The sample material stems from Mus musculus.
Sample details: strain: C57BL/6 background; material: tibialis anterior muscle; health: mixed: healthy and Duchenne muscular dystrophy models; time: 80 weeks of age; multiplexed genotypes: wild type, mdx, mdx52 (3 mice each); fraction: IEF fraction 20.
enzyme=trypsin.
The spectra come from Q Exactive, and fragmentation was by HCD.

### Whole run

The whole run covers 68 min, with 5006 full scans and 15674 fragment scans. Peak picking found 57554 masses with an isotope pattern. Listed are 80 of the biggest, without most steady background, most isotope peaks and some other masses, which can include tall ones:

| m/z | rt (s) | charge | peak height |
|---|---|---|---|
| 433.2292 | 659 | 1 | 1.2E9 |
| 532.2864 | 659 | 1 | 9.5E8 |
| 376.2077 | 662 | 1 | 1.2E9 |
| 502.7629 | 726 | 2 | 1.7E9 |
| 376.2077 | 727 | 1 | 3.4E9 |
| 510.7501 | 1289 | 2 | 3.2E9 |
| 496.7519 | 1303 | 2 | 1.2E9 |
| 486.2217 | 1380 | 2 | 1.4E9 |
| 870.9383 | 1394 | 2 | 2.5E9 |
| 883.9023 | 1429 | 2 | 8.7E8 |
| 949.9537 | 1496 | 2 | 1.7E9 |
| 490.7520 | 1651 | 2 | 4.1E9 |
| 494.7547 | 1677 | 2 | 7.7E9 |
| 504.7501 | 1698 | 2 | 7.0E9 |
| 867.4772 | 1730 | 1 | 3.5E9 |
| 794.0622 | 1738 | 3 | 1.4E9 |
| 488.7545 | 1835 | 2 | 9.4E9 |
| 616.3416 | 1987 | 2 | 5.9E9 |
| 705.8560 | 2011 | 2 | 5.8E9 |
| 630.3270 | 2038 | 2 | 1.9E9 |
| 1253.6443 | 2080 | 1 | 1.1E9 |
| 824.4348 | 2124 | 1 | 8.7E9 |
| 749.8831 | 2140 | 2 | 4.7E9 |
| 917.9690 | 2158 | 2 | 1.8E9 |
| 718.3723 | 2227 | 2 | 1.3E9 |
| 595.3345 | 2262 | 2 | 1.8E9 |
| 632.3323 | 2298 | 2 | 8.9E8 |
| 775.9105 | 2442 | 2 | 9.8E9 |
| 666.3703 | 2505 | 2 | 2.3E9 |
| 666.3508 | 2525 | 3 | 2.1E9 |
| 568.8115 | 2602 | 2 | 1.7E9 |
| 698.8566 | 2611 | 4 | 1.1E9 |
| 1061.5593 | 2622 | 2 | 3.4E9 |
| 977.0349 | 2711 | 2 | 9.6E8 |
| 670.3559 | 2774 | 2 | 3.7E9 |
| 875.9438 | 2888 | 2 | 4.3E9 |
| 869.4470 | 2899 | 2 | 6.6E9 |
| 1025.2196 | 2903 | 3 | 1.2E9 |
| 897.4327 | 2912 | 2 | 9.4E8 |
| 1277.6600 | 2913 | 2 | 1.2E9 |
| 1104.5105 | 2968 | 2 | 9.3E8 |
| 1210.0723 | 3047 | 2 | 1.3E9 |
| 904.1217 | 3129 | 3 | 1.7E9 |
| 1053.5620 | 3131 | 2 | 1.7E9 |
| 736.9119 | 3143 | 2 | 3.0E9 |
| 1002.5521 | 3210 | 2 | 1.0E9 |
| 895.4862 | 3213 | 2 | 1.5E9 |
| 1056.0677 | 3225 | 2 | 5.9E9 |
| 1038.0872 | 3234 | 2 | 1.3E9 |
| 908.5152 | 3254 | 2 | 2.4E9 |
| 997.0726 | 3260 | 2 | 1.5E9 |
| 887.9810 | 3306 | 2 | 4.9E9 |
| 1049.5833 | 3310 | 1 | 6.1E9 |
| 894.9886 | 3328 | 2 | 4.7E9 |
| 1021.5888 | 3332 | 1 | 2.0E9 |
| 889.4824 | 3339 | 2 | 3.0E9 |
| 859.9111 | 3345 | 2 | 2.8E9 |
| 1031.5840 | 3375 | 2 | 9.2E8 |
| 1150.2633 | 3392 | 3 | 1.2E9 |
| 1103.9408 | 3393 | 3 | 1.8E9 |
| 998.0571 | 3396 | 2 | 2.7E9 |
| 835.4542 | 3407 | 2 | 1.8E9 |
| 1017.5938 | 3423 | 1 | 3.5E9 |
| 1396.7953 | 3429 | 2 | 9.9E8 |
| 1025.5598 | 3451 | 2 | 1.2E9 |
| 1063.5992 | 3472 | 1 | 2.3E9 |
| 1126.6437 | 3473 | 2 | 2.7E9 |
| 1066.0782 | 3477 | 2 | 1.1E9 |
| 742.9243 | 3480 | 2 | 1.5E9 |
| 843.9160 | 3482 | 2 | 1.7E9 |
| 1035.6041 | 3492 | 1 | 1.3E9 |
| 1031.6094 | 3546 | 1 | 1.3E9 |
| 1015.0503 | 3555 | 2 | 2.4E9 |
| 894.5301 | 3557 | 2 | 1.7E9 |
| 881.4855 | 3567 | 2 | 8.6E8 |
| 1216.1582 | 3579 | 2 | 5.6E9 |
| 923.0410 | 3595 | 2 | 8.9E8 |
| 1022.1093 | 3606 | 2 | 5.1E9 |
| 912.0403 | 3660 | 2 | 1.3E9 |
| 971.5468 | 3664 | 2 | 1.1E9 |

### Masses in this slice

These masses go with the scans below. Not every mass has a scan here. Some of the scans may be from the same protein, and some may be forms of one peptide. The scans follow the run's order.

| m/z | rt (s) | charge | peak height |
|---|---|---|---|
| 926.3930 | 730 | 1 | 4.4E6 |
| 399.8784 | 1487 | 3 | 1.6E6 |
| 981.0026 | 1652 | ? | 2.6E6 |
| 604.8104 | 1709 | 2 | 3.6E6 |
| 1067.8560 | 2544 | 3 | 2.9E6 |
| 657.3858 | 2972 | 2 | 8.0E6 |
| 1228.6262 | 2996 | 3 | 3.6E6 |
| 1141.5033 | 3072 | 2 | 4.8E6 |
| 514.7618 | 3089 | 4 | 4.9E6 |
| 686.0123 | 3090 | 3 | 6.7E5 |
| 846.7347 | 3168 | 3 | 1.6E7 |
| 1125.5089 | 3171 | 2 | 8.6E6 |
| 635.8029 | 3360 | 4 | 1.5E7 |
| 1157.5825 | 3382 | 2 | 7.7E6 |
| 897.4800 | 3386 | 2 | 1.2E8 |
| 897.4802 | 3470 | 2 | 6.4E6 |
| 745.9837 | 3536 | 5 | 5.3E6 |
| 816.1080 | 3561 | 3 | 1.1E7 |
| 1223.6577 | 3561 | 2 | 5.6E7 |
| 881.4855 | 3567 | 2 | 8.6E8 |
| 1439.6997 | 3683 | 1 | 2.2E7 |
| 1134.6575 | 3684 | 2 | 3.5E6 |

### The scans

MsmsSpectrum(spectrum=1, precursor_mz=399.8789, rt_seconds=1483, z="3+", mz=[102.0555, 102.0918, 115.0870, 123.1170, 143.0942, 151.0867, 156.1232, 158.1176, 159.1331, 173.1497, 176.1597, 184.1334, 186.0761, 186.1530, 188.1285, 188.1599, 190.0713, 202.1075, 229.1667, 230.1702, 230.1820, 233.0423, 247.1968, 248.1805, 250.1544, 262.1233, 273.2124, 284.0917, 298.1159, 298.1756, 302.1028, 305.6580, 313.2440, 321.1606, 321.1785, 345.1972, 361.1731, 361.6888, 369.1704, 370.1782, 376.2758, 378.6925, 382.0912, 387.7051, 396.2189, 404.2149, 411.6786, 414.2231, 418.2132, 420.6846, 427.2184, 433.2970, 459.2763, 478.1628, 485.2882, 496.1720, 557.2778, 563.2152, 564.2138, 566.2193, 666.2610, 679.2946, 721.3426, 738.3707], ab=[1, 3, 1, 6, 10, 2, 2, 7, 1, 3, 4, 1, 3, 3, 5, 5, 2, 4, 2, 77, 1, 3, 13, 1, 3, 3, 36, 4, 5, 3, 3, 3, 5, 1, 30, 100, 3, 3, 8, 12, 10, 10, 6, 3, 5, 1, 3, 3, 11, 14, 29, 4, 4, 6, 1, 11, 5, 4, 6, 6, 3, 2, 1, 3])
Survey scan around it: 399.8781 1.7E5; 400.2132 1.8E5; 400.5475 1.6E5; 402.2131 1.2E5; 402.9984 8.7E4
Likeliest peptide: no peptide assigned

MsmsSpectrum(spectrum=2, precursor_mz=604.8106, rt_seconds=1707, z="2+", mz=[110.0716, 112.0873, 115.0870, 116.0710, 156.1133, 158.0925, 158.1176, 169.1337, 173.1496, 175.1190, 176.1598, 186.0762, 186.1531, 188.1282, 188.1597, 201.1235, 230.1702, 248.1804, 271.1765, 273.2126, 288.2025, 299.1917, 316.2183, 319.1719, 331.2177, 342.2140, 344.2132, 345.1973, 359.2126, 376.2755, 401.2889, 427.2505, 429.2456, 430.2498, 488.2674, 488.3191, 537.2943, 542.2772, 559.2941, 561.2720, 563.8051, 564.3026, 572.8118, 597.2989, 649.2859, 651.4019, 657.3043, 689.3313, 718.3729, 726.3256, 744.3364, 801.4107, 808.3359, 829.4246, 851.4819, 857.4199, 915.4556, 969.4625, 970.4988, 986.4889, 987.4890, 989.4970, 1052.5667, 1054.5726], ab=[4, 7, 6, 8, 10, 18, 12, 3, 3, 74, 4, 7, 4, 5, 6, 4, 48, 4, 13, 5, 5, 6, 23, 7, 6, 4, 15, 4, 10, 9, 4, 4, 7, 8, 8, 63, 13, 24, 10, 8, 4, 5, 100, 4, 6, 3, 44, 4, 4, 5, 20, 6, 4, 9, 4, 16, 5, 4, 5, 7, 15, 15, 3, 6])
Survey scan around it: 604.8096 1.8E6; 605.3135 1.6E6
Likeliest peptide: [+229.1629]-NM[+15.9949]DN[+0.9840]SLLR
Confidence: secure
Also possible: n/a
Marked peaks:
ion	m/z
y1+ +R	175.1190
y2+ +L	288.2025
y3+ +L	401.2889
y4+ +S	488.3191
y6+ +DN[+0.9840]	718.3729
b1+ +[+229.1629]-N	344.2132
b5+	808.3359
y1-NH3+	158.0925
y2-NH3+	271.1765
y7-CH4SO+	801.4107
b2-CH4SO+	427.2505
b3-CH4SO+	542.2772
b4-CH4SO+	657.3043
b5-CH4SO+	744.3364
b6-CH4SO+	857.4199
b7-CH4SO+	970.4988
a1+	316.2183
precursor-CH4SO++	572.8118
immonium R-NH3	112.0873
intact tag	230.1702

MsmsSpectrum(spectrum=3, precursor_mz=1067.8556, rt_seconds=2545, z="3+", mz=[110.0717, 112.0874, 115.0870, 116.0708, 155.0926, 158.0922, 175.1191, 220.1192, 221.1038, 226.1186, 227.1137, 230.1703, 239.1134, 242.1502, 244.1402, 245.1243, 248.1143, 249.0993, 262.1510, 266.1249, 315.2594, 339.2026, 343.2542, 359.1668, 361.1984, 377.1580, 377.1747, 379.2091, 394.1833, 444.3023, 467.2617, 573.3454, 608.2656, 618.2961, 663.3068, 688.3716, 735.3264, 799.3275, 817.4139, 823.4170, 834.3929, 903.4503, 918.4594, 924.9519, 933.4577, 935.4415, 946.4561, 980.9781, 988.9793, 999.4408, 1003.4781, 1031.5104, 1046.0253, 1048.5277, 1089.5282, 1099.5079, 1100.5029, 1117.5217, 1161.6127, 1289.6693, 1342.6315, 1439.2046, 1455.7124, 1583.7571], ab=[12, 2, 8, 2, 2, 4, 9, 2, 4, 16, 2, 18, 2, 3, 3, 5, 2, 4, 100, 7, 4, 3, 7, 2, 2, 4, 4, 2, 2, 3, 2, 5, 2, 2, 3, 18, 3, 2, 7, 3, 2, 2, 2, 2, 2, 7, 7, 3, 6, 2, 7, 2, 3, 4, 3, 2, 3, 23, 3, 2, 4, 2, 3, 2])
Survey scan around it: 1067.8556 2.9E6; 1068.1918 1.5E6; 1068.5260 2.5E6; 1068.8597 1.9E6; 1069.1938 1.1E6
Likeliest peptide: [+229.1629]-LTEDEEGNPQLQQHQLITVTM[+15.9949]SSDSR
Confidence: secure
Also possible: n/a
Marked peaks:
ion	m/z
y1+ +R	175.1191
y2+ +S	262.1510
y3+ +D	377.1747
y7+	799.3275
y9+ +TV	999.4408
b1+ +[+229.1629]-L	343.2542
b2+ +T	444.3023
b3+ +E	573.3454
b4+ +D	688.3716
b5+ +E	817.4139
b6+ +E	946.4561
b7+ +G	1003.4781
b8+ +N	1117.5217
b10+ +PQ	1342.6315
b11+ +L	1455.7124
b14++ +QQH	924.9519
b15++ +Q	988.9793
y1-NH3+	158.0922
y2-H2O+	244.1402
y2-NH3+	245.1243
y3-H2O+	359.1668
y7-CH4SO+	735.3264
y8-CH4SO+	834.3929
y9-CH4SO+	935.4415
y10-CH4SO+	1048.5277
y11-CH4SO+	1161.6127
y12-CH4SO+	1289.6693
b8-H2O+	1099.5079
b8-NH3+	1100.5029
a1+	315.2594
a6+	918.4594
a8+	1089.5282
internal-PQ	226.1186
internal-QL	242.1502
internal-QH	266.1249
internal-PQL	339.2026
internal-HQL	379.2091
internal-QQH	394.1833
internal-PQLQ	467.2617
immonium H	110.0717
immonium R-NH3	112.0874
intact tag	230.1703

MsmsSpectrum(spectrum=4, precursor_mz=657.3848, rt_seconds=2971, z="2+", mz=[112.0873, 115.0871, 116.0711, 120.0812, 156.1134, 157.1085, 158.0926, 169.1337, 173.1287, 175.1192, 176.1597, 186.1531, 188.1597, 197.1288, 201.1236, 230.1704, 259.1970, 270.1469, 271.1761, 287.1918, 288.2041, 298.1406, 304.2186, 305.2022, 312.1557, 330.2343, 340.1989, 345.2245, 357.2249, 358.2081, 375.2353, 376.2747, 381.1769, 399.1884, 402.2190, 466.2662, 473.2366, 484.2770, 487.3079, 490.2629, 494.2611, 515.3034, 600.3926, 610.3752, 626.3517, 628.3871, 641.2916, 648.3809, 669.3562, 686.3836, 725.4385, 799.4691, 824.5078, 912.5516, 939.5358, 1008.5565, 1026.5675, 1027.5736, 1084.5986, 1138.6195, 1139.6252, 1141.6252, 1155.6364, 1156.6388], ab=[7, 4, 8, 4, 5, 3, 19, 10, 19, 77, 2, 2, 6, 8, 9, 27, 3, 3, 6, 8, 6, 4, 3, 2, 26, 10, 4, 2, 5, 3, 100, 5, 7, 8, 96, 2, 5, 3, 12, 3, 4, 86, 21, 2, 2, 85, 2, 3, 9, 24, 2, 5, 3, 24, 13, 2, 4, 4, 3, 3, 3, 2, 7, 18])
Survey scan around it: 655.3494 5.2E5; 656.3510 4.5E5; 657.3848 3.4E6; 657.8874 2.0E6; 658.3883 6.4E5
Likeliest peptide: [+229.1629]-GDLIPVDSLR
Confidence: secure
Also possible: n/a
Marked peaks:
ion	m/z
y1+ +R	175.1192
y2+ +L	288.2041
y3+ +S	375.2353
y4+ +D	490.2629
y6+ +PV	686.3836
y7+ +I	799.4691
y8+ +L	912.5516
y9+ +D	1027.5736
b1+ +[+229.1629]-G	287.1918
b2+ +D	402.2190
b3+ +L	515.3034
b4+ +I	628.3871
b5+ +P	725.4385
b6+ +V	824.5078
b7+ +D	939.5358
b8+ +S	1026.5675
y1-H2O+	157.1085
y1-NH3+	158.0926
y2-NH3+	271.1761
y3-H2O+	357.2249
y3-NH3+	358.2081
y4-NH3+	473.2366
y6-NH3+	669.3562
b4-H2O+	610.3752
b8-H2O+	1008.5565
a1+	259.1970
a3+	487.3079
a4+	600.3926
precursor-H2O++	648.3809
internal-PV-CO	169.1337
internal-SL-CO	173.1287
internal-PV	197.1288
internal-SL	201.1236
internal-PVD	312.1557
internal-PVDS	399.1884
immonium R-NH3	112.0873
intact tag	230.1704

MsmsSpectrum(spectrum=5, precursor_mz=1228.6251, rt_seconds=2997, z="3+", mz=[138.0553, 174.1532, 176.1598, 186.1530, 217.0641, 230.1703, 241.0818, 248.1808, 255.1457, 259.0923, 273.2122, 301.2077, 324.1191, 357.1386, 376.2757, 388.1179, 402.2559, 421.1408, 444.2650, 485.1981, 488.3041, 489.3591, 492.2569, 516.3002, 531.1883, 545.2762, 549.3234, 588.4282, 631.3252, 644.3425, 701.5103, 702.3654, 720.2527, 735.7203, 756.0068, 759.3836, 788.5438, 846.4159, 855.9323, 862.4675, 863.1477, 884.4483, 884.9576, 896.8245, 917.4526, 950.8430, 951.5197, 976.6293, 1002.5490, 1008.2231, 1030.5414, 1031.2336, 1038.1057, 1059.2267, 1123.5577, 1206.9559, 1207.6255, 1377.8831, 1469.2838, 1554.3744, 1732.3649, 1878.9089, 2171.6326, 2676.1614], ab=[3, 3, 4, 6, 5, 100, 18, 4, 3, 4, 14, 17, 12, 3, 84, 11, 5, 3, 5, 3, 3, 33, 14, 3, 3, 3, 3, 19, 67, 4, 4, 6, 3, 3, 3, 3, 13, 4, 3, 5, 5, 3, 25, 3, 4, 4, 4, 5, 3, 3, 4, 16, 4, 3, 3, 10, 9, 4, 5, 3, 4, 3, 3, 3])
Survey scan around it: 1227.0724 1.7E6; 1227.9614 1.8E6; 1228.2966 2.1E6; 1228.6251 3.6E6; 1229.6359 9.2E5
Likeliest peptide: no reliable match

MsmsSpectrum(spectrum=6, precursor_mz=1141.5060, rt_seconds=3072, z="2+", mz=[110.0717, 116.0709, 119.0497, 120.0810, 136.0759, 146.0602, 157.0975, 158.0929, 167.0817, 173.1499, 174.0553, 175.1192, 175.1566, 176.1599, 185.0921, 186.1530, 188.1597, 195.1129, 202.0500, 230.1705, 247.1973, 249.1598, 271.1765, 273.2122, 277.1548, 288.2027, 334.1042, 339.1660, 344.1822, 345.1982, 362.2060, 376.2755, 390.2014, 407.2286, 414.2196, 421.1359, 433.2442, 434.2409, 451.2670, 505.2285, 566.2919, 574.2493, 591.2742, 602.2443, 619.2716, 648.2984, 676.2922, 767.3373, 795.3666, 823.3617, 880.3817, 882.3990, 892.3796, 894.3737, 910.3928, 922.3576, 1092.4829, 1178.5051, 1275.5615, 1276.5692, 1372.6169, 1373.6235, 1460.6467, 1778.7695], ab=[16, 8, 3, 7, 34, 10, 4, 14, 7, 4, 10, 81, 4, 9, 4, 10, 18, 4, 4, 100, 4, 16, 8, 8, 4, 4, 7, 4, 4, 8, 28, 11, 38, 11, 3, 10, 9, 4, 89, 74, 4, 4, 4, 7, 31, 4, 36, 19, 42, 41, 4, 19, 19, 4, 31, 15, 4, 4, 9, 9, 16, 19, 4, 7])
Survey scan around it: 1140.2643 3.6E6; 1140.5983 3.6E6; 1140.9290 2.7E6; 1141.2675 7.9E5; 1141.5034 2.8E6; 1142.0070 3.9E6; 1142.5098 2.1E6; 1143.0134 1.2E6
Likeliest peptide: [+229.1629]-C[+57.0215]DNGFSPPSGYSW[+31.9898]DYLR
Confidence: probable
Also possible: n/a
Marked peaks:
ion	m/z
y1+ +R	175.1192
y2+ +L	288.2027
y3+ +Y	451.2670
y4+ +D	566.2919
y9+	1178.5051
y10+ +P	1275.5615
y11+ +P	1372.6169
b1+ +[+229.1629]-C[+57.0215]	390.2014
b2+ +D	505.2285
b3+ +N	619.2716
b4+ +G	676.2922
b5+ +F	823.3617
b6+ +S	910.3928
y1-NH3+	158.0929
y2-NH3+	271.1765
y3-NH3+	434.2409
y5-NH3+	767.3373
y15-H2O++	880.3817
b3-NH3+	602.2443
b6-H2O+	892.3796
a1+	362.2060
a3+	591.2742
a4+	648.2984
a5+	795.3666
a6+	882.3990
internal-SP-CO	157.0975
internal-SP-H2O	167.0817
internal-SP	185.0921
internal-PP	195.1129
internal-YL-CO	249.1598
internal-YL	277.1548
internal-W[+31.9898]D	334.1042
internal-PPSG	339.1660
internal-SW[+31.9898]D	421.1359
immonium F	120.0810
immonium Y	136.0759
intact tag	230.1705
y10+ M+1	1276.5692
y11+ M+1	1373.6235

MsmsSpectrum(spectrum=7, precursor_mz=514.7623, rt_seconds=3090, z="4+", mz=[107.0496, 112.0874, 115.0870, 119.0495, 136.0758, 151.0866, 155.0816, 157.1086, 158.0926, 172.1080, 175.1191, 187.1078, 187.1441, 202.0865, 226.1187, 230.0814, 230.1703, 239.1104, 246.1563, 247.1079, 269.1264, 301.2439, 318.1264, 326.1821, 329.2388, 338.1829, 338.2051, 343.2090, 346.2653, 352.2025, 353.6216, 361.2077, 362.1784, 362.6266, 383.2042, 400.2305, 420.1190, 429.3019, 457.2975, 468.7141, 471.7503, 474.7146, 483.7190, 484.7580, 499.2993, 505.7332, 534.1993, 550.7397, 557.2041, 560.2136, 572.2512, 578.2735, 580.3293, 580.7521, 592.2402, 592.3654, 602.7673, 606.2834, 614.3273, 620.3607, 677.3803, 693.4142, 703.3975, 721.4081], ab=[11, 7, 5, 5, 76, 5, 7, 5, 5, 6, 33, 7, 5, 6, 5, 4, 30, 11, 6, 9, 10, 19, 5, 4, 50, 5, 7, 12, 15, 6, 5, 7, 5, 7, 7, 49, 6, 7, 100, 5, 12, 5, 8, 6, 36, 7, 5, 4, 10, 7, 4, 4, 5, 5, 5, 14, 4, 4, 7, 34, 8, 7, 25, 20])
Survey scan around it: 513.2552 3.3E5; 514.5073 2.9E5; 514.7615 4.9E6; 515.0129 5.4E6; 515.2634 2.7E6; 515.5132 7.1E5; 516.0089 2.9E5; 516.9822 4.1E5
Likeliest peptide: [+229.1629]-VQYTLPDGSTLDVGPAR with a calcium ion in place of two protons (+37.947 Da) (unlocalised)
Confidence: probable
Also possible: n/a
Marked peaks:
ion	m/z
y1+ +R	175.1191
y2+ +A	246.1563
y3+ +P	343.2090
y3++	172.1080
y4+ +G	400.2305
y5+ +V	499.2993
y10++	505.7332
b1+ +[+229.1629]-V	329.2388
b2+ +Q	457.2975
b3+ +Y	620.3607
b4+ +T	721.4081
y1-H2O+	157.1086
y1-NH3+	158.0926
y3-NH3+	326.1821
y4-NH3+	383.2042
y6-NH3++	318.1264
y12-H2O++	602.7673
b4-H2O+	703.3975
a1+	301.2439
a2+	429.3019
a3+	592.3654
a4+	693.4142
internal-GP	155.0816
internal-GPA	226.1187
immonium R-NH3	112.0874
immonium Y	136.0758
intact tag	230.1703

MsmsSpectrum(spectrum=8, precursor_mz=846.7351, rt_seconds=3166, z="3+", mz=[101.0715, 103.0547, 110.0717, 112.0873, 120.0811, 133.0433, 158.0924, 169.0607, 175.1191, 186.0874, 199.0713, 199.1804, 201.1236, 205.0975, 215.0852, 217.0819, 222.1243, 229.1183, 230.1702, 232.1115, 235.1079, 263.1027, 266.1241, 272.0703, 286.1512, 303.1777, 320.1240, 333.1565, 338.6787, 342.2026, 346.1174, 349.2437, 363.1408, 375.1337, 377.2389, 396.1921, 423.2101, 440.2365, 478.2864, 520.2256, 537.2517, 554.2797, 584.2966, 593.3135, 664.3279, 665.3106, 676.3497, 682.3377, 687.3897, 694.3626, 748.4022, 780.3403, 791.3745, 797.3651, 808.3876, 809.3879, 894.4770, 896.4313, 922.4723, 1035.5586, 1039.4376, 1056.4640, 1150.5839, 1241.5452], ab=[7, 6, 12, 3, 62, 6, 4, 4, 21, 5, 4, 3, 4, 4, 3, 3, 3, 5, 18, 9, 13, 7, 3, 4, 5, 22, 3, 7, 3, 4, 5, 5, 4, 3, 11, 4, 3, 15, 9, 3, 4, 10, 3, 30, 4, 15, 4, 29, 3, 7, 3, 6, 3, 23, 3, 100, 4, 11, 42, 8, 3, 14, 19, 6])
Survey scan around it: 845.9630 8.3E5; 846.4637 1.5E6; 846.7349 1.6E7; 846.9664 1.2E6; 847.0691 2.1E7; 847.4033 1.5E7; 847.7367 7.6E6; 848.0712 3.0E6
Likeliest peptide: [+229.1629]-FTDTDLLDFGQC[+57.0215]VDQNHQR
Confidence: secure
Also possible: n/a
Marked peaks:
ion	m/z
y1+ +R	175.1191
y2+ +Q	303.1777
y3+ +H	440.2365
y4+ +N	554.2797
y5+ +Q	682.3377
y6+ +D	797.3651
y7+ +V	896.4313
y8+ +C[+57.0215]	1056.4640
y10+ +GQ	1241.5452
b1+ +[+229.1629]-F	377.2389
b2+ +T	478.2864
b3+ +D	593.3135
b4+ +T	694.3626
b5+ +D	809.3879
b6+ +L	922.4723
b7+ +L	1035.5586
b8+ +D	1150.5839
y1-NH3+	158.0924
y2-NH3+	286.1512
y3-NH3+	423.2101
y4-NH3+	537.2517
y5-NH3+	665.3106
y5-NH3++	333.1565
y6-NH3+	780.3403
y8-NH3+	1039.4376
y8-NH3++	520.2256
b4-H2O+	676.3497
b5-H2O+	791.3745
a1+	349.2437
a6+	894.4770
internal-GQ	186.0874
internal-TD-H2O	199.0713
internal-DL-CO	201.1236
internal-FG	205.0975
internal-TD	217.0819
internal-DL	229.1183
internal-DF-CO	235.1079
internal-DF	263.1027
internal-HQ	266.1241
internal-DFG	320.1240
internal-DLL	342.2026
internal-GQC[+57.0215]	346.1174
internal-C[+57.0215]VD	375.1337
immonium Q	101.0715
immonium H	110.0717
immonium R-NH3	112.0873
immonium F	120.0811
immonium C(cam)	133.0433
intact tag	230.1702

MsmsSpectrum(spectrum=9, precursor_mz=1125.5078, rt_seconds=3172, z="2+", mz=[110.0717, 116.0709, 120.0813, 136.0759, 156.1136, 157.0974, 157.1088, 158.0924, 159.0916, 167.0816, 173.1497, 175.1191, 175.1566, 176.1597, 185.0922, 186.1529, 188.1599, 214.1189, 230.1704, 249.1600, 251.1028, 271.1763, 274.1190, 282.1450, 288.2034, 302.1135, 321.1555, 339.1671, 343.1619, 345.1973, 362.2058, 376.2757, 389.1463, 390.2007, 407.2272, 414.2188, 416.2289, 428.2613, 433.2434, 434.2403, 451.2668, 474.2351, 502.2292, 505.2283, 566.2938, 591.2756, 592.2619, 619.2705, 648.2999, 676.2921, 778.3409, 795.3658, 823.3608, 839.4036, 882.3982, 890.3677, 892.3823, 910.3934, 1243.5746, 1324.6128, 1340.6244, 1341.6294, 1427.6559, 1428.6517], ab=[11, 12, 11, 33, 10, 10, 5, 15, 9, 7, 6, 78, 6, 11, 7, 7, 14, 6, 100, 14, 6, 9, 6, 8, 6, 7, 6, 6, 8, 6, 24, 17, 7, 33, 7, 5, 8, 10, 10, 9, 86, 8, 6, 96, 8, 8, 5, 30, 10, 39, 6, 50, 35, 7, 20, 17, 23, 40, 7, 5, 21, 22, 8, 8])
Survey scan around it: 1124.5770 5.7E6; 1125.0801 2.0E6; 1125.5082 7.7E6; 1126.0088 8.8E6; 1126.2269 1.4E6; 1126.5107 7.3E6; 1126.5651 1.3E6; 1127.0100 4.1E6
Against scan 6, this peptide measures about 32.00 Da lighter. Recurring here: scan 6's b3+, b4+, b5+, b6+, y1+, y2+, y3+ and y4+. Moved by the same mass: that scan's y10+ to 1243.5746, y11+ to 1340.6244.
Likeliest peptide: [+229.1629]-C[+57.0215]DNGFSPPSGYSWDYLR
Confidence: secure
Also possible: n/a
Marked peaks:
ion	m/z
y1+ +R	175.1191
y2+ +L	288.2034
y3+ +Y	451.2668
y4+ +D	566.2938
y6+ +SW	839.4036
y10+	1243.5746
y11+ +P	1340.6244
y12+ +S	1427.6559
b1+ +[+229.1629]-C[+57.0215]	390.2007
b2+ +D	505.2283
b3+ +N	619.2705
b4+ +G	676.2921
b5+ +F	823.3608
b6+ +S	910.3934
y1-H2O+	157.1088
y1-NH3+	158.0924
y2-NH3+	271.1763
y3-NH3+	434.2403
b6-H2O+	892.3823
a1+	362.2058
a3+	591.2756
a4+	648.2999
a5+	795.3658
a6+	882.3982
internal-SP-CO	157.0974
internal-SP-H2O	167.0816
internal-SP	185.0922
internal-YS	251.1028
internal-SW	274.1190
internal-SPP	282.1450
internal-WD	302.1135
internal-PPSG	339.1671
internal-SWD	389.1463
internal-PPSGY	502.2292
immonium F	120.0813
immonium Y	136.0759
immonium W	159.0916
intact tag	230.1704
y11+ M+1	1341.6294
y12+ M+1	1428.6517

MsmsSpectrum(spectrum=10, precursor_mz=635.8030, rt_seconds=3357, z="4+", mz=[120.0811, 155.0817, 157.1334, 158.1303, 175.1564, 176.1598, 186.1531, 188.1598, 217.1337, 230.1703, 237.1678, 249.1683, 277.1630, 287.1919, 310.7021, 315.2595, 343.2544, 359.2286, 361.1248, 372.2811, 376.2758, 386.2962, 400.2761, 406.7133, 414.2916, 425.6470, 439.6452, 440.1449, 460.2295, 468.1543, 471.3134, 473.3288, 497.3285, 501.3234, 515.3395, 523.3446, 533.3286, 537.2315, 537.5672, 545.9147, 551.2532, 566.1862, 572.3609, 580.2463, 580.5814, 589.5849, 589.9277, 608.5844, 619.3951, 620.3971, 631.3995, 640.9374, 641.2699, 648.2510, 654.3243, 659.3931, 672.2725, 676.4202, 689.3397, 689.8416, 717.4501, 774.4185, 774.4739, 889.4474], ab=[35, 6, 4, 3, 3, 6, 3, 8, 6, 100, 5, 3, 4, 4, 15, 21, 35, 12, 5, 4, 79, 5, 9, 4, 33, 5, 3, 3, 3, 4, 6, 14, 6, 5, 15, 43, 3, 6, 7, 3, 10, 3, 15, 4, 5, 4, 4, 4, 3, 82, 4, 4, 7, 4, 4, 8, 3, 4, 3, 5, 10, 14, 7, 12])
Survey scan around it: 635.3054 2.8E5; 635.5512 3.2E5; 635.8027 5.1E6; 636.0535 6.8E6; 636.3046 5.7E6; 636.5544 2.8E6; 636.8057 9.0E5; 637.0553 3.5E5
Likeliest peptide: [+229.1629]-LATGSDDNC[+57.0215]AAFFEGPPFK[+229.1629] plus a calcium ion in place of two protons (+37.947 Da), site not determined
Confidence: probable
Also possible: n/a
Marked peaks:
ion	m/z
y1+ +K[+229.1629]	376.2758
y2+ +F	523.3446
y3+ +P	620.3971
y3++	310.7021
y4+ +P	717.4501
y4++	359.2286
y5+ +G	774.4739
y10++	689.3397
b1+ +[+229.1629]-L	343.2544
b2+ +A	414.2916
b3+ +T	515.3395
b4+ +G	572.3609
b5+ +S	659.3931
b6+ +D	774.4185
b7+ +D	889.4474
b3-H2O+	497.3285
a1+	315.2595
a2+	386.2962
a5+	631.3995
internal-GP	155.0817
immonium F	120.0811
intact tag	230.1703
y10++ M+1	689.8416

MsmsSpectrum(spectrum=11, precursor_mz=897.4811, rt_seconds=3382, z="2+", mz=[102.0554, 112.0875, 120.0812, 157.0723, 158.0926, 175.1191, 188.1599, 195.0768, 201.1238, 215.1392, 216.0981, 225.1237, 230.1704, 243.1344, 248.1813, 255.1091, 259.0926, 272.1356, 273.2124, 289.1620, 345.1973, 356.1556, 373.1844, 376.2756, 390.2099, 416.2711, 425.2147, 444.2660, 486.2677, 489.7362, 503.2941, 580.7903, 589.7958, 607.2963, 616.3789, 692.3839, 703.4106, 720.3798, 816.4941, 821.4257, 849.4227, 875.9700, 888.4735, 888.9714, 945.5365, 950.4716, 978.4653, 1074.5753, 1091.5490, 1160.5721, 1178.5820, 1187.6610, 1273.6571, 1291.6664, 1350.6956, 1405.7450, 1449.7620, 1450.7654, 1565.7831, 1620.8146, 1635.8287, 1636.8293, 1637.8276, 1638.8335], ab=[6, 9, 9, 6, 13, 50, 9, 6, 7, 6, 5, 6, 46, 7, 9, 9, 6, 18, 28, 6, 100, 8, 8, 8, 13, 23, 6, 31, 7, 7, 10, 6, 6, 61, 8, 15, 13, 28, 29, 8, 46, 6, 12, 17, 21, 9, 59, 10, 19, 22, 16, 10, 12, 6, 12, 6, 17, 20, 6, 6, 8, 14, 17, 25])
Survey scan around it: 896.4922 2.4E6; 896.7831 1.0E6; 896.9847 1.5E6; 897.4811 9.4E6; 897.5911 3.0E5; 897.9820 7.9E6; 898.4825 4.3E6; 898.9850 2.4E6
Likeliest peptide: [+229.1629]-DVM[+31.9898]LEELSLLTNR
Confidence: probable
Also possible: n/a
Marked peaks:
ion	m/z
y1+ +R	175.1191
y2+ +N	289.1620
y3+ +T	390.2099
y4+ +L	503.2941
y5+ +L	616.3789
y6+ +S	703.4106
y7+ +L	816.4941
y8+ +E	945.5365
y9+ +E	1074.5753
y10+ +L	1187.6610
y11+ +M[+31.9898]	1350.6956
y12+ +V	1449.7620
b1+ +[+229.1629]-D	345.1973
b2+ +V	444.2660
b3+ +M[+31.9898]	607.2963
b4+ +L	720.3798
b5+ +E	849.4227
b6+ +E	978.4653
b7+ +L	1091.5490
b8+ +S	1178.5820
b9+ +L	1291.6664
y1-NH3+	158.0926
y2-NH3+	272.1356
y3-NH3+	373.1844
y4-NH3+	486.2677
b8-H2O+	1160.5721
b9-H2O+	1273.6571
a2+	416.2711
a4+	692.3839
a5+	821.4257
a6+	950.4716
precursor-H2O++	888.4735
precursor-NH3++	888.9714
internal-LS	201.1238
internal-LT	215.1392
internal-TN	216.0981
internal-LE-H2O	225.1237
internal-LE	243.1344
internal-EE	259.0926
immonium E	102.0554
immonium R-NH3	112.0875
intact tag	230.1704
y12+ M+1	1450.7654

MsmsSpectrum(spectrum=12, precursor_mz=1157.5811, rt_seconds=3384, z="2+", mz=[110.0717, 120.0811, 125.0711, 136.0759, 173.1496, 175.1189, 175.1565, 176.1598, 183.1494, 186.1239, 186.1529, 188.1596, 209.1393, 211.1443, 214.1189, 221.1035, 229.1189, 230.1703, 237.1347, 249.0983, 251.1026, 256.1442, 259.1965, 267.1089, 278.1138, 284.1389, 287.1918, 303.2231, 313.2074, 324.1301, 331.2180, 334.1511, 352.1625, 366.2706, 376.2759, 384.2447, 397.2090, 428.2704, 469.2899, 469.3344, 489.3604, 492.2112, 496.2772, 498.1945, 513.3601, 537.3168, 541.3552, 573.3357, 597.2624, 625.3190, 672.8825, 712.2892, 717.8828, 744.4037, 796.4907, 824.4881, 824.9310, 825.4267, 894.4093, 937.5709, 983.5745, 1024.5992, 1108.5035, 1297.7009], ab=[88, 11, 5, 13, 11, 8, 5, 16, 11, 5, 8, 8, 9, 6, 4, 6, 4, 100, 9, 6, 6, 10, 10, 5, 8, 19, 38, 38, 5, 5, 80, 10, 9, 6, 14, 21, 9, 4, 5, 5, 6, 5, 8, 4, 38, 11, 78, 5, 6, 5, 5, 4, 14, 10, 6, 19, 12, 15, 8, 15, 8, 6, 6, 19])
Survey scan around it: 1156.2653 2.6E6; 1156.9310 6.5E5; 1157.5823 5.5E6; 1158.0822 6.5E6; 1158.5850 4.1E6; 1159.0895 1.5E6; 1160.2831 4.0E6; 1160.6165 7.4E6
Likeliest peptide: [+229.1629]-TPIPWLSSGEHVDYNVDVG
Confidence: secure
Also possible: n/a
Marked peaks:
ion	m/z
b1+ +[+229.1629]-T	331.2180
b2+ +P	428.2704
b3+ +I	541.3552
b5+ +PW	824.4881
b6+ +L	937.5709
b7+ +S	1024.5992
b10+ +SGE	1297.7009
b11++ +H	717.8828
b13++ +VD	824.9310
a1+	303.2231
a3+	513.3601
a5+	796.4907
internal-PI-CO	183.1494
internal-NV-CO	186.1239
internal-HV-CO	209.1393
internal-PI	211.1443
internal-NV	214.1189
internal-HV	237.1347
internal-EH-H2O	249.0983
internal-PW-CO	256.1442
internal-EH	267.1089
internal-YN	278.1138
internal-PW	284.1389
internal-GEH	324.1301
internal-HVD	352.1625
internal-VDYN	492.2112
immonium H	110.0717
immonium Y	136.0759
intact tag	230.1703
b13++ M+1	825.4267

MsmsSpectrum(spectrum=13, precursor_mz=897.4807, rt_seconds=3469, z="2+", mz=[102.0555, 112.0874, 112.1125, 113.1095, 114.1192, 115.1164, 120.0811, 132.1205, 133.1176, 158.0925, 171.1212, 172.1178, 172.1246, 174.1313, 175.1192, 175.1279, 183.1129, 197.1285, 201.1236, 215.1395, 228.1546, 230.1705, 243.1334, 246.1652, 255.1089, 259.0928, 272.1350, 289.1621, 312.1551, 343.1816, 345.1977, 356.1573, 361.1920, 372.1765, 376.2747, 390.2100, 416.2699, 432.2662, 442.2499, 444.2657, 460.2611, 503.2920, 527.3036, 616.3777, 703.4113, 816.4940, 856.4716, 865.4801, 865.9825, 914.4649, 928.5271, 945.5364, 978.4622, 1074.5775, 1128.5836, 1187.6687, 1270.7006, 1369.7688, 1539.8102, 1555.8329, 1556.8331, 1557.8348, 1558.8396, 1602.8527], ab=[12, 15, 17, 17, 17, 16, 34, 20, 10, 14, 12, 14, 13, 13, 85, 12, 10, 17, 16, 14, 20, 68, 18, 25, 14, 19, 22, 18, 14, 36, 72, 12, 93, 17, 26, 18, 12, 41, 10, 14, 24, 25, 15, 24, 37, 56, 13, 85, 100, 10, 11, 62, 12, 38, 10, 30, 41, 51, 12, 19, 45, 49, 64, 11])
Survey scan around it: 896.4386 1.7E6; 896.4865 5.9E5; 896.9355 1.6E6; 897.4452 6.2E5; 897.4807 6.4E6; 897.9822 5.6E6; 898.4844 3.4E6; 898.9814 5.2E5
Same precursor as scan 11. Recurring here: scan 11's y3+, y4+, y5+, y6+, y7+, y8+, y9+ and y10+.
Likeliest peptide: [+229.1629]-DVM[+31.9898]LEELSLLTNR
Confidence: probable
Also possible: n/a
Marked peaks:
ion	m/z
y1+ +R	175.1192
y2+ +N	289.1621
y3+ +T	390.2100
y4+ +L	503.2920
y5+ +L	616.3777
y6+ +S	703.4113
y7+ +L	816.4940
y8+ +E	945.5364
y9+ +E	1074.5775
y10+ +L	1187.6687
b1+ +[+229.1629]-D	345.1977
b2+ +V	444.2657
b6+	978.4622
y1-NH3+	158.0925
y2-NH3+	272.1350
a2+	416.2699
internal-LEE	372.1765
immonium E	102.0555
immonium R-NH3	112.0874
intact tag	230.1705

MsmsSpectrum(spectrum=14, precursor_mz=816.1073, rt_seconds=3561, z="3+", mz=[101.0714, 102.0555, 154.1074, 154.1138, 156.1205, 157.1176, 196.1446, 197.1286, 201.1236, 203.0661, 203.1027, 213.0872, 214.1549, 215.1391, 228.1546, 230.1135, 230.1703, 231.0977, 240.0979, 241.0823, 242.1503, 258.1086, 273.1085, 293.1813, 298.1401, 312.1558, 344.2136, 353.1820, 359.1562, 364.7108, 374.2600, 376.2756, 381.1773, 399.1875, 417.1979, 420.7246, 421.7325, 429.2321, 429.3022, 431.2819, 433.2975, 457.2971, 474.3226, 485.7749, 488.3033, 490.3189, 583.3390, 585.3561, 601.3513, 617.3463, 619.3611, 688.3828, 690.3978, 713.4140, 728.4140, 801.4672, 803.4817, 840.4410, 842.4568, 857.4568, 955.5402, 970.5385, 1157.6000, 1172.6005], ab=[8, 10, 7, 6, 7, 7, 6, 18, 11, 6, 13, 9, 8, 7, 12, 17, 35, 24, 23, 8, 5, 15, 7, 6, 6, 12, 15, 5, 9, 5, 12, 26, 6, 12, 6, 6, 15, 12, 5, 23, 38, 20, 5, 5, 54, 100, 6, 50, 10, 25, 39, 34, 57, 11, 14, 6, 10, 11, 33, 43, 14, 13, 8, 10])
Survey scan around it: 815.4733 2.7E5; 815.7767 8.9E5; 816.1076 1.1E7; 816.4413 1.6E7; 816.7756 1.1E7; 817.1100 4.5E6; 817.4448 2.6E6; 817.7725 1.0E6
Likeliest peptide: [+229.1629]-NLQE[+14.0157]EISDLTEQLGE[+14.0157]GGK[+229.1629]
Confidence: probable
Also possible: n/a
Marked peaks:
ion	m/z
y1+ +K[+229.1629]	376.2756
y2+ +G	433.2975
y3+ +G	490.3189
y5+ +GE[+14.0157]	690.3978
y6+ +L	803.4817
b1+ +[+229.1629]-N	344.2136
b2+ +L	457.2971
b3+ +Q	585.3561
b4+ +E[+14.0157]	728.4140
b5+ +E	857.4568
b6+ +I	970.5385
b8+ +SD	1172.6005
a2+	429.3022
internal-GE[+14.0157]G-H2O	240.0979
internal-GE[+14.0157]G	258.1086
internal-TEQ	359.1562
internal-SDLT	417.1979
internal-ISDL	429.2321
immonium Q	101.0714
immonium E	102.0555
intact tag	230.1703

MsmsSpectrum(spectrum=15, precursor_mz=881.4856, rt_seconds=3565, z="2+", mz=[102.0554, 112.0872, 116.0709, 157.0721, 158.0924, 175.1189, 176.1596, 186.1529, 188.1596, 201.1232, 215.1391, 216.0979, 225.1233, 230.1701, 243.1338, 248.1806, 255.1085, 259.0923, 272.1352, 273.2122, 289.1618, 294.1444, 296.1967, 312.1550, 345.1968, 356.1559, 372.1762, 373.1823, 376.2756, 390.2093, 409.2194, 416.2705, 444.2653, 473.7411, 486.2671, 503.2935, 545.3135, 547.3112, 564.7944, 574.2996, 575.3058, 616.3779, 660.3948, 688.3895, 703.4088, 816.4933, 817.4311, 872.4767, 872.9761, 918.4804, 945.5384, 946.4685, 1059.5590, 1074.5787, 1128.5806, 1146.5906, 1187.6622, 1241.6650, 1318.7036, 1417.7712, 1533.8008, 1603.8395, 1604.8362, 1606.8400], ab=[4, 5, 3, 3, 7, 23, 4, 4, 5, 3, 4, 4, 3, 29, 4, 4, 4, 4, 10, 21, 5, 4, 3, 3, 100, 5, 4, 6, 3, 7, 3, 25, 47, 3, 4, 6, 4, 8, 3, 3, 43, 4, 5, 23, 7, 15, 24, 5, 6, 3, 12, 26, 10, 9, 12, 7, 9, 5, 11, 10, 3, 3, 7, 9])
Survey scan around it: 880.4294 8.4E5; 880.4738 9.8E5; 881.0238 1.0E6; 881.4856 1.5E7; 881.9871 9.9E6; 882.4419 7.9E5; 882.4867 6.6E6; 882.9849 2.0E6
Against scan 13, the neutral mass is about 31.99 Da lighter. Shared peaks include scan 13's y3+, y4+, y5+, y6+, y7+, y8+, y9+ and y10+. Shifted by that mass: scan 13's b6+ to 946.4685.
Likeliest peptide: [+229.1629]-DVMLEELSLLTNR
Confidence: secure
Also possible: n/a
Marked peaks:
ion	m/z
y1+ +R	175.1189
y2+ +N	289.1618
y3+ +T	390.2093
y4+ +L	503.2935
y5+ +L	616.3779
y6+ +S	703.4088
y7+ +L	816.4933
y8+ +E	945.5384
y9+ +E	1074.5787
y10+ +L	1187.6622
y11+ +M	1318.7036
y12+ +V	1417.7712
b1+ +[+229.1629]-D	345.1968
b2+ +V	444.2653
b3+ +M	575.3058
b4+ +L	688.3895
b5+ +E	817.4311
b6+ +E	946.4685
b7+ +L	1059.5590
b8+ +S	1146.5906
y1-NH3+	158.0924
y2-NH3+	272.1352
y3-NH3+	373.1823
y4-NH3+	486.2671
b8-H2O+	1128.5806
b9-H2O+	1241.6650
a2+	416.2705
a3+	547.3112
a4+	660.3948
a6+	918.4804
precursor-H2O++	872.4767
precursor-NH3++	872.9761
internal-LS	201.1232
internal-LT	215.1391
internal-TN	216.0979
internal-LE-H2O	225.1233
internal-LE	243.1338
internal-EE	259.0923
internal-LEE	372.1762
immonium E	102.0554
immonium R-NH3	112.0872
intact tag	230.1701

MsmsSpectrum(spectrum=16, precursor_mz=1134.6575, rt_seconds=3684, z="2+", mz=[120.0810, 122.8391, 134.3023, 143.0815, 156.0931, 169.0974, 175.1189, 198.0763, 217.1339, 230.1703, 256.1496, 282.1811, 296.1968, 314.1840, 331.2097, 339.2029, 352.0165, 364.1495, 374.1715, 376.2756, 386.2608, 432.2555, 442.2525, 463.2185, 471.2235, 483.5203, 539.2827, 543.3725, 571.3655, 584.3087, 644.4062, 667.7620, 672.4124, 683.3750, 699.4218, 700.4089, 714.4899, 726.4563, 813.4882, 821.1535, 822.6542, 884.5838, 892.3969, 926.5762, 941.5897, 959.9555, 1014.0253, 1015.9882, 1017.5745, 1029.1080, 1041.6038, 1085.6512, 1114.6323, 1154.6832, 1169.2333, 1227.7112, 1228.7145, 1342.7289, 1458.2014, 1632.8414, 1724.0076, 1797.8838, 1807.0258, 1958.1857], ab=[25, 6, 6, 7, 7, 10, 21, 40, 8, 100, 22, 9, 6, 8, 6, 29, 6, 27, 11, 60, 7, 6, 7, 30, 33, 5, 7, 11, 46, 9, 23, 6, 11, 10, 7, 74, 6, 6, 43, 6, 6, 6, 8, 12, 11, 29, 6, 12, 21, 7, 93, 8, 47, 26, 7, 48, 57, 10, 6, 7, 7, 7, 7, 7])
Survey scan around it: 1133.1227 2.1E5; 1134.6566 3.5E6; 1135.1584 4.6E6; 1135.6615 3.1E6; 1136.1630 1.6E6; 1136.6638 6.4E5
Likeliest peptide: [+229.1629]-LK[+100.0160]ELIDLPPFEIVTGVR
Confidence: probable
Also possible: n/a
Marked peaks:
ion	m/z
y1+ +R	175.1189
y3+ +GV	331.2097
y4+ +T	432.2555
y6+ +IV	644.4062
y9+ +PFE	1017.5745
y10+ +P	1114.6323
y11+ +L	1227.7112
y12+ +D	1342.7289
b2+ +[+229.1629]-LK[+100.0160]	571.3655
b3+ +E	700.4089
b4+ +L	813.4882
b5+ +I	926.5762
b6+ +D	1041.6038
b7+ +L	1154.6832
y3-NH3+	314.1840
b3-NH3+	683.3750
a2+	543.3725
a3+	672.4124
internal-PFE	374.1715
internal-PPFE	471.2235
internal-PPFEI	584.3087
immonium F	120.0810
intact tag	230.1703
y11+ M+1	1228.7145

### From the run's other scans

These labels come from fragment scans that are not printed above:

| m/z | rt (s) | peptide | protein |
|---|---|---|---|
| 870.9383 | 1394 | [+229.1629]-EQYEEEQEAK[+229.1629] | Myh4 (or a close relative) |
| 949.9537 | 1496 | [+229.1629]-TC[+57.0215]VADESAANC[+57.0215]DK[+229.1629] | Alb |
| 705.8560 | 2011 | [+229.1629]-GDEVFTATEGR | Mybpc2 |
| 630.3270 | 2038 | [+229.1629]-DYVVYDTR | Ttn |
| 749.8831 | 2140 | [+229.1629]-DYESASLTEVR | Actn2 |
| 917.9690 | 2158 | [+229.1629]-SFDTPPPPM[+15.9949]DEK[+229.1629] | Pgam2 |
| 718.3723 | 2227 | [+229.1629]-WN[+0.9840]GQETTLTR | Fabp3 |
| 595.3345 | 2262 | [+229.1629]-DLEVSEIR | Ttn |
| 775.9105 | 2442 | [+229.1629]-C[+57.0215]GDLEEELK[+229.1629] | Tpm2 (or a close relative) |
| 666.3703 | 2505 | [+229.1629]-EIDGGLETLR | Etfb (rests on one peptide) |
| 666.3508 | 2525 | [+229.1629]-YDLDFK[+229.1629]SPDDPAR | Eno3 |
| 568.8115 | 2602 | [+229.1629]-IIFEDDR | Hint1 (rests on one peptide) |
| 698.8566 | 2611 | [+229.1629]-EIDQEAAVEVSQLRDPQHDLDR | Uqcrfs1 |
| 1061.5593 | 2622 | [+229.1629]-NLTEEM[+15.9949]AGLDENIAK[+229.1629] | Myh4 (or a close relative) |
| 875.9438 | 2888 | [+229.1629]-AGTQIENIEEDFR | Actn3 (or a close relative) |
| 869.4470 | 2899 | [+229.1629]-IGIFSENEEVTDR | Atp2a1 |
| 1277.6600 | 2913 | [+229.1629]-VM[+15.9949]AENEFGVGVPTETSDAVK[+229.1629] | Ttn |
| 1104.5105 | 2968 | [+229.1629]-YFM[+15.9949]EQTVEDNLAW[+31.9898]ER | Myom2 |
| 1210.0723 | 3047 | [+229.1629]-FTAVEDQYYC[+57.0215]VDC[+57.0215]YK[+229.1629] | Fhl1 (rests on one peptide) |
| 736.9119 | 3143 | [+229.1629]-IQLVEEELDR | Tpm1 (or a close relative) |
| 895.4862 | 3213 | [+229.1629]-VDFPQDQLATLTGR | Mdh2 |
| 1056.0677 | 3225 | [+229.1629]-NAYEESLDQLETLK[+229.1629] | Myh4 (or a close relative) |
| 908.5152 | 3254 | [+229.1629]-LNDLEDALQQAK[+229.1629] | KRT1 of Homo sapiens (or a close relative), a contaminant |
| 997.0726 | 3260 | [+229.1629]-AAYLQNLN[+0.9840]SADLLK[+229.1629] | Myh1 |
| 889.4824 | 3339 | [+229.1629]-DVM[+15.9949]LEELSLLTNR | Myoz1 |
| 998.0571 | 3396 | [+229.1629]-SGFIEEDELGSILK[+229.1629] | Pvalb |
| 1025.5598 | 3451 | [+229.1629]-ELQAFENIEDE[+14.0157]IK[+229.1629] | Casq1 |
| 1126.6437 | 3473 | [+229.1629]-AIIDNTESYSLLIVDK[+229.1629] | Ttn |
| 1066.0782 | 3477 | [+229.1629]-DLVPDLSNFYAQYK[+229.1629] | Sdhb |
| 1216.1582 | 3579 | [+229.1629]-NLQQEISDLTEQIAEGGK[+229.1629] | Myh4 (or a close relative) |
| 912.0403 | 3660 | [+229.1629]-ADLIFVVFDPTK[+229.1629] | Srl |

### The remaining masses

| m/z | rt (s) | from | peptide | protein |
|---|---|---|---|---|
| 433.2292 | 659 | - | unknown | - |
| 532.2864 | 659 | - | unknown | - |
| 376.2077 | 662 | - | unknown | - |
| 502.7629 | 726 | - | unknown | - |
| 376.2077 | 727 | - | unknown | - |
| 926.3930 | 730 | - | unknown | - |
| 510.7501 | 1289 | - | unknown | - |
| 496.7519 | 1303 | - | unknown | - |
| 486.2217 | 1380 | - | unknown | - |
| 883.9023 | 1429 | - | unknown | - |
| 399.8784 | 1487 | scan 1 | unknown | - |
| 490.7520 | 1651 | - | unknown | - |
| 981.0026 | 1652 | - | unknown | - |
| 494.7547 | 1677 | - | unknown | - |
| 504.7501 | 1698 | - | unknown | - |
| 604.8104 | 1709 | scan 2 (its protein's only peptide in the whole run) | [+229.1629]-NM[+15.9949]DN[+0.9840]SLLR | Capn3 (rests on one peptide) |
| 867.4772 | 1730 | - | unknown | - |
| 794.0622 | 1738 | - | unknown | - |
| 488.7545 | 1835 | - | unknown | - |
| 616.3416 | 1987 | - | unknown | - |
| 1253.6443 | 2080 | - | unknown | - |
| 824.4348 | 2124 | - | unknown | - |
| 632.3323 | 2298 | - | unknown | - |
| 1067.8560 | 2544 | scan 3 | [+229.1629]-LTEDEEGNPQLQQHQLITVTM[+15.9949]SSDSR | Pdhx |
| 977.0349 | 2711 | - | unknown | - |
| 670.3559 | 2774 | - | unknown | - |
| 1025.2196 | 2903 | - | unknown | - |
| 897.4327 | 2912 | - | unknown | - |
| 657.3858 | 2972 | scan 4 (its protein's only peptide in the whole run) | [+229.1629]-GDLIPVDSLR | Gsdmd (rests on one peptide) |
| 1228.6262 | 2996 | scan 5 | unknown | - |
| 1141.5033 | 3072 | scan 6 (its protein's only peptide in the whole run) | [+229.1629]-C[+57.0215]DNGFSPPSGYSW[+31.9898]DYLR | Cfh (rests on one peptide) |
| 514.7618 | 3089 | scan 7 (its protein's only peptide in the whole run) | [+229.1629]-VQYTLPDGSTLDVGPAR and a calcium ion in place of two protons (+37.947 Da), position not fixed by the fragments | Actr1b (rests on one peptide) |
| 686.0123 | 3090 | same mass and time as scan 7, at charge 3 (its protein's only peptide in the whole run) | [+229.1629]-VQYTLPDGSTLDVGPAR with a calcium ion in place of two protons (+37.947 Da) (unlocalised) | Actr1b (rests on one peptide) |
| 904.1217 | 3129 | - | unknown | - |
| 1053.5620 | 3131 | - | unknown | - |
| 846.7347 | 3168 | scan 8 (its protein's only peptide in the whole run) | [+229.1629]-FTDTDLLDFGQC[+57.0215]VDQNHQR | Npl (rests on one peptide) |
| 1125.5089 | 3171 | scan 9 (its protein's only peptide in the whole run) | [+229.1629]-C[+57.0215]DNGFSPPSGYSWDYLR | Cfh (rests on one peptide) |
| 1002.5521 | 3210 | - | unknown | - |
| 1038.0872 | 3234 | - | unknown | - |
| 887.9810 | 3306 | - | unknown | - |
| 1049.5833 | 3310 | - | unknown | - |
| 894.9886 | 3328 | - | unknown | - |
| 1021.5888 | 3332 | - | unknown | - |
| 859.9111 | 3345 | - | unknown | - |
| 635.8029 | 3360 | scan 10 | [+229.1629]-LATGSDDNC[+57.0215]AAFFEGPPFK[+229.1629] with a calcium ion in place of two protons (+37.947 Da) (unlocalised) | Wdr1 |
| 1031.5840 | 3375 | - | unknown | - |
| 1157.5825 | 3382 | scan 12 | [+229.1629]-TPIPWLSSGEHVDYNVDVG | Myoz1 |
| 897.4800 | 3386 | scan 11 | [+229.1629]-DVM[+31.9898]LEELSLLTNR | Myoz1 |
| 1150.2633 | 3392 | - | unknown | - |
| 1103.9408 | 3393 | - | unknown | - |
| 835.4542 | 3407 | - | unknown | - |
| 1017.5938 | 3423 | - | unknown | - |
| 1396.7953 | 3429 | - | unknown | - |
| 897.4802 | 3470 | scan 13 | [+229.1629]-DVM[+31.9898]LEELSLLTNR | Myoz1 |
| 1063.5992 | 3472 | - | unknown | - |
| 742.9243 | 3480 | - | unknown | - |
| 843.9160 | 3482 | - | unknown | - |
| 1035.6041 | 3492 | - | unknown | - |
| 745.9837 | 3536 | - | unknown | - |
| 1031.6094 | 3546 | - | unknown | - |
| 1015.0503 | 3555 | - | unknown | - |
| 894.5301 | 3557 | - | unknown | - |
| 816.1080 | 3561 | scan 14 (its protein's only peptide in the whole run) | [+229.1629]-NLQE[+14.0157]EISDLTEQLGE[+14.0157]GGK[+229.1629] | Myh6 (rests on one peptide) |
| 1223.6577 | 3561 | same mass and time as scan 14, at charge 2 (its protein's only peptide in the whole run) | [+229.1629]-NLQE[+14.0157]EISDLTEQLGE[+14.0157]GGK[+229.1629] | Myh6 (rests on one peptide) |
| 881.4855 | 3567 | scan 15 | [+229.1629]-DVMLEELSLLTNR | Myoz1 |
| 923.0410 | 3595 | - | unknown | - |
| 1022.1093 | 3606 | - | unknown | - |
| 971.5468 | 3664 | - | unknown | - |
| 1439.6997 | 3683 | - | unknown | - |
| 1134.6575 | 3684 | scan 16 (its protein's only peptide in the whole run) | [+229.1629]-LK[+100.0160]ELIDLPPFEIVTGVR | Apobec2 (rests on one peptide) |

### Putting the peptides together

- Scans 11, 12, 13 and 15: 2 peptides of Myozenin-1 (Myoz1, Q9JK37). These scans cover residues 43-55 and 268-286 of its 296 residues.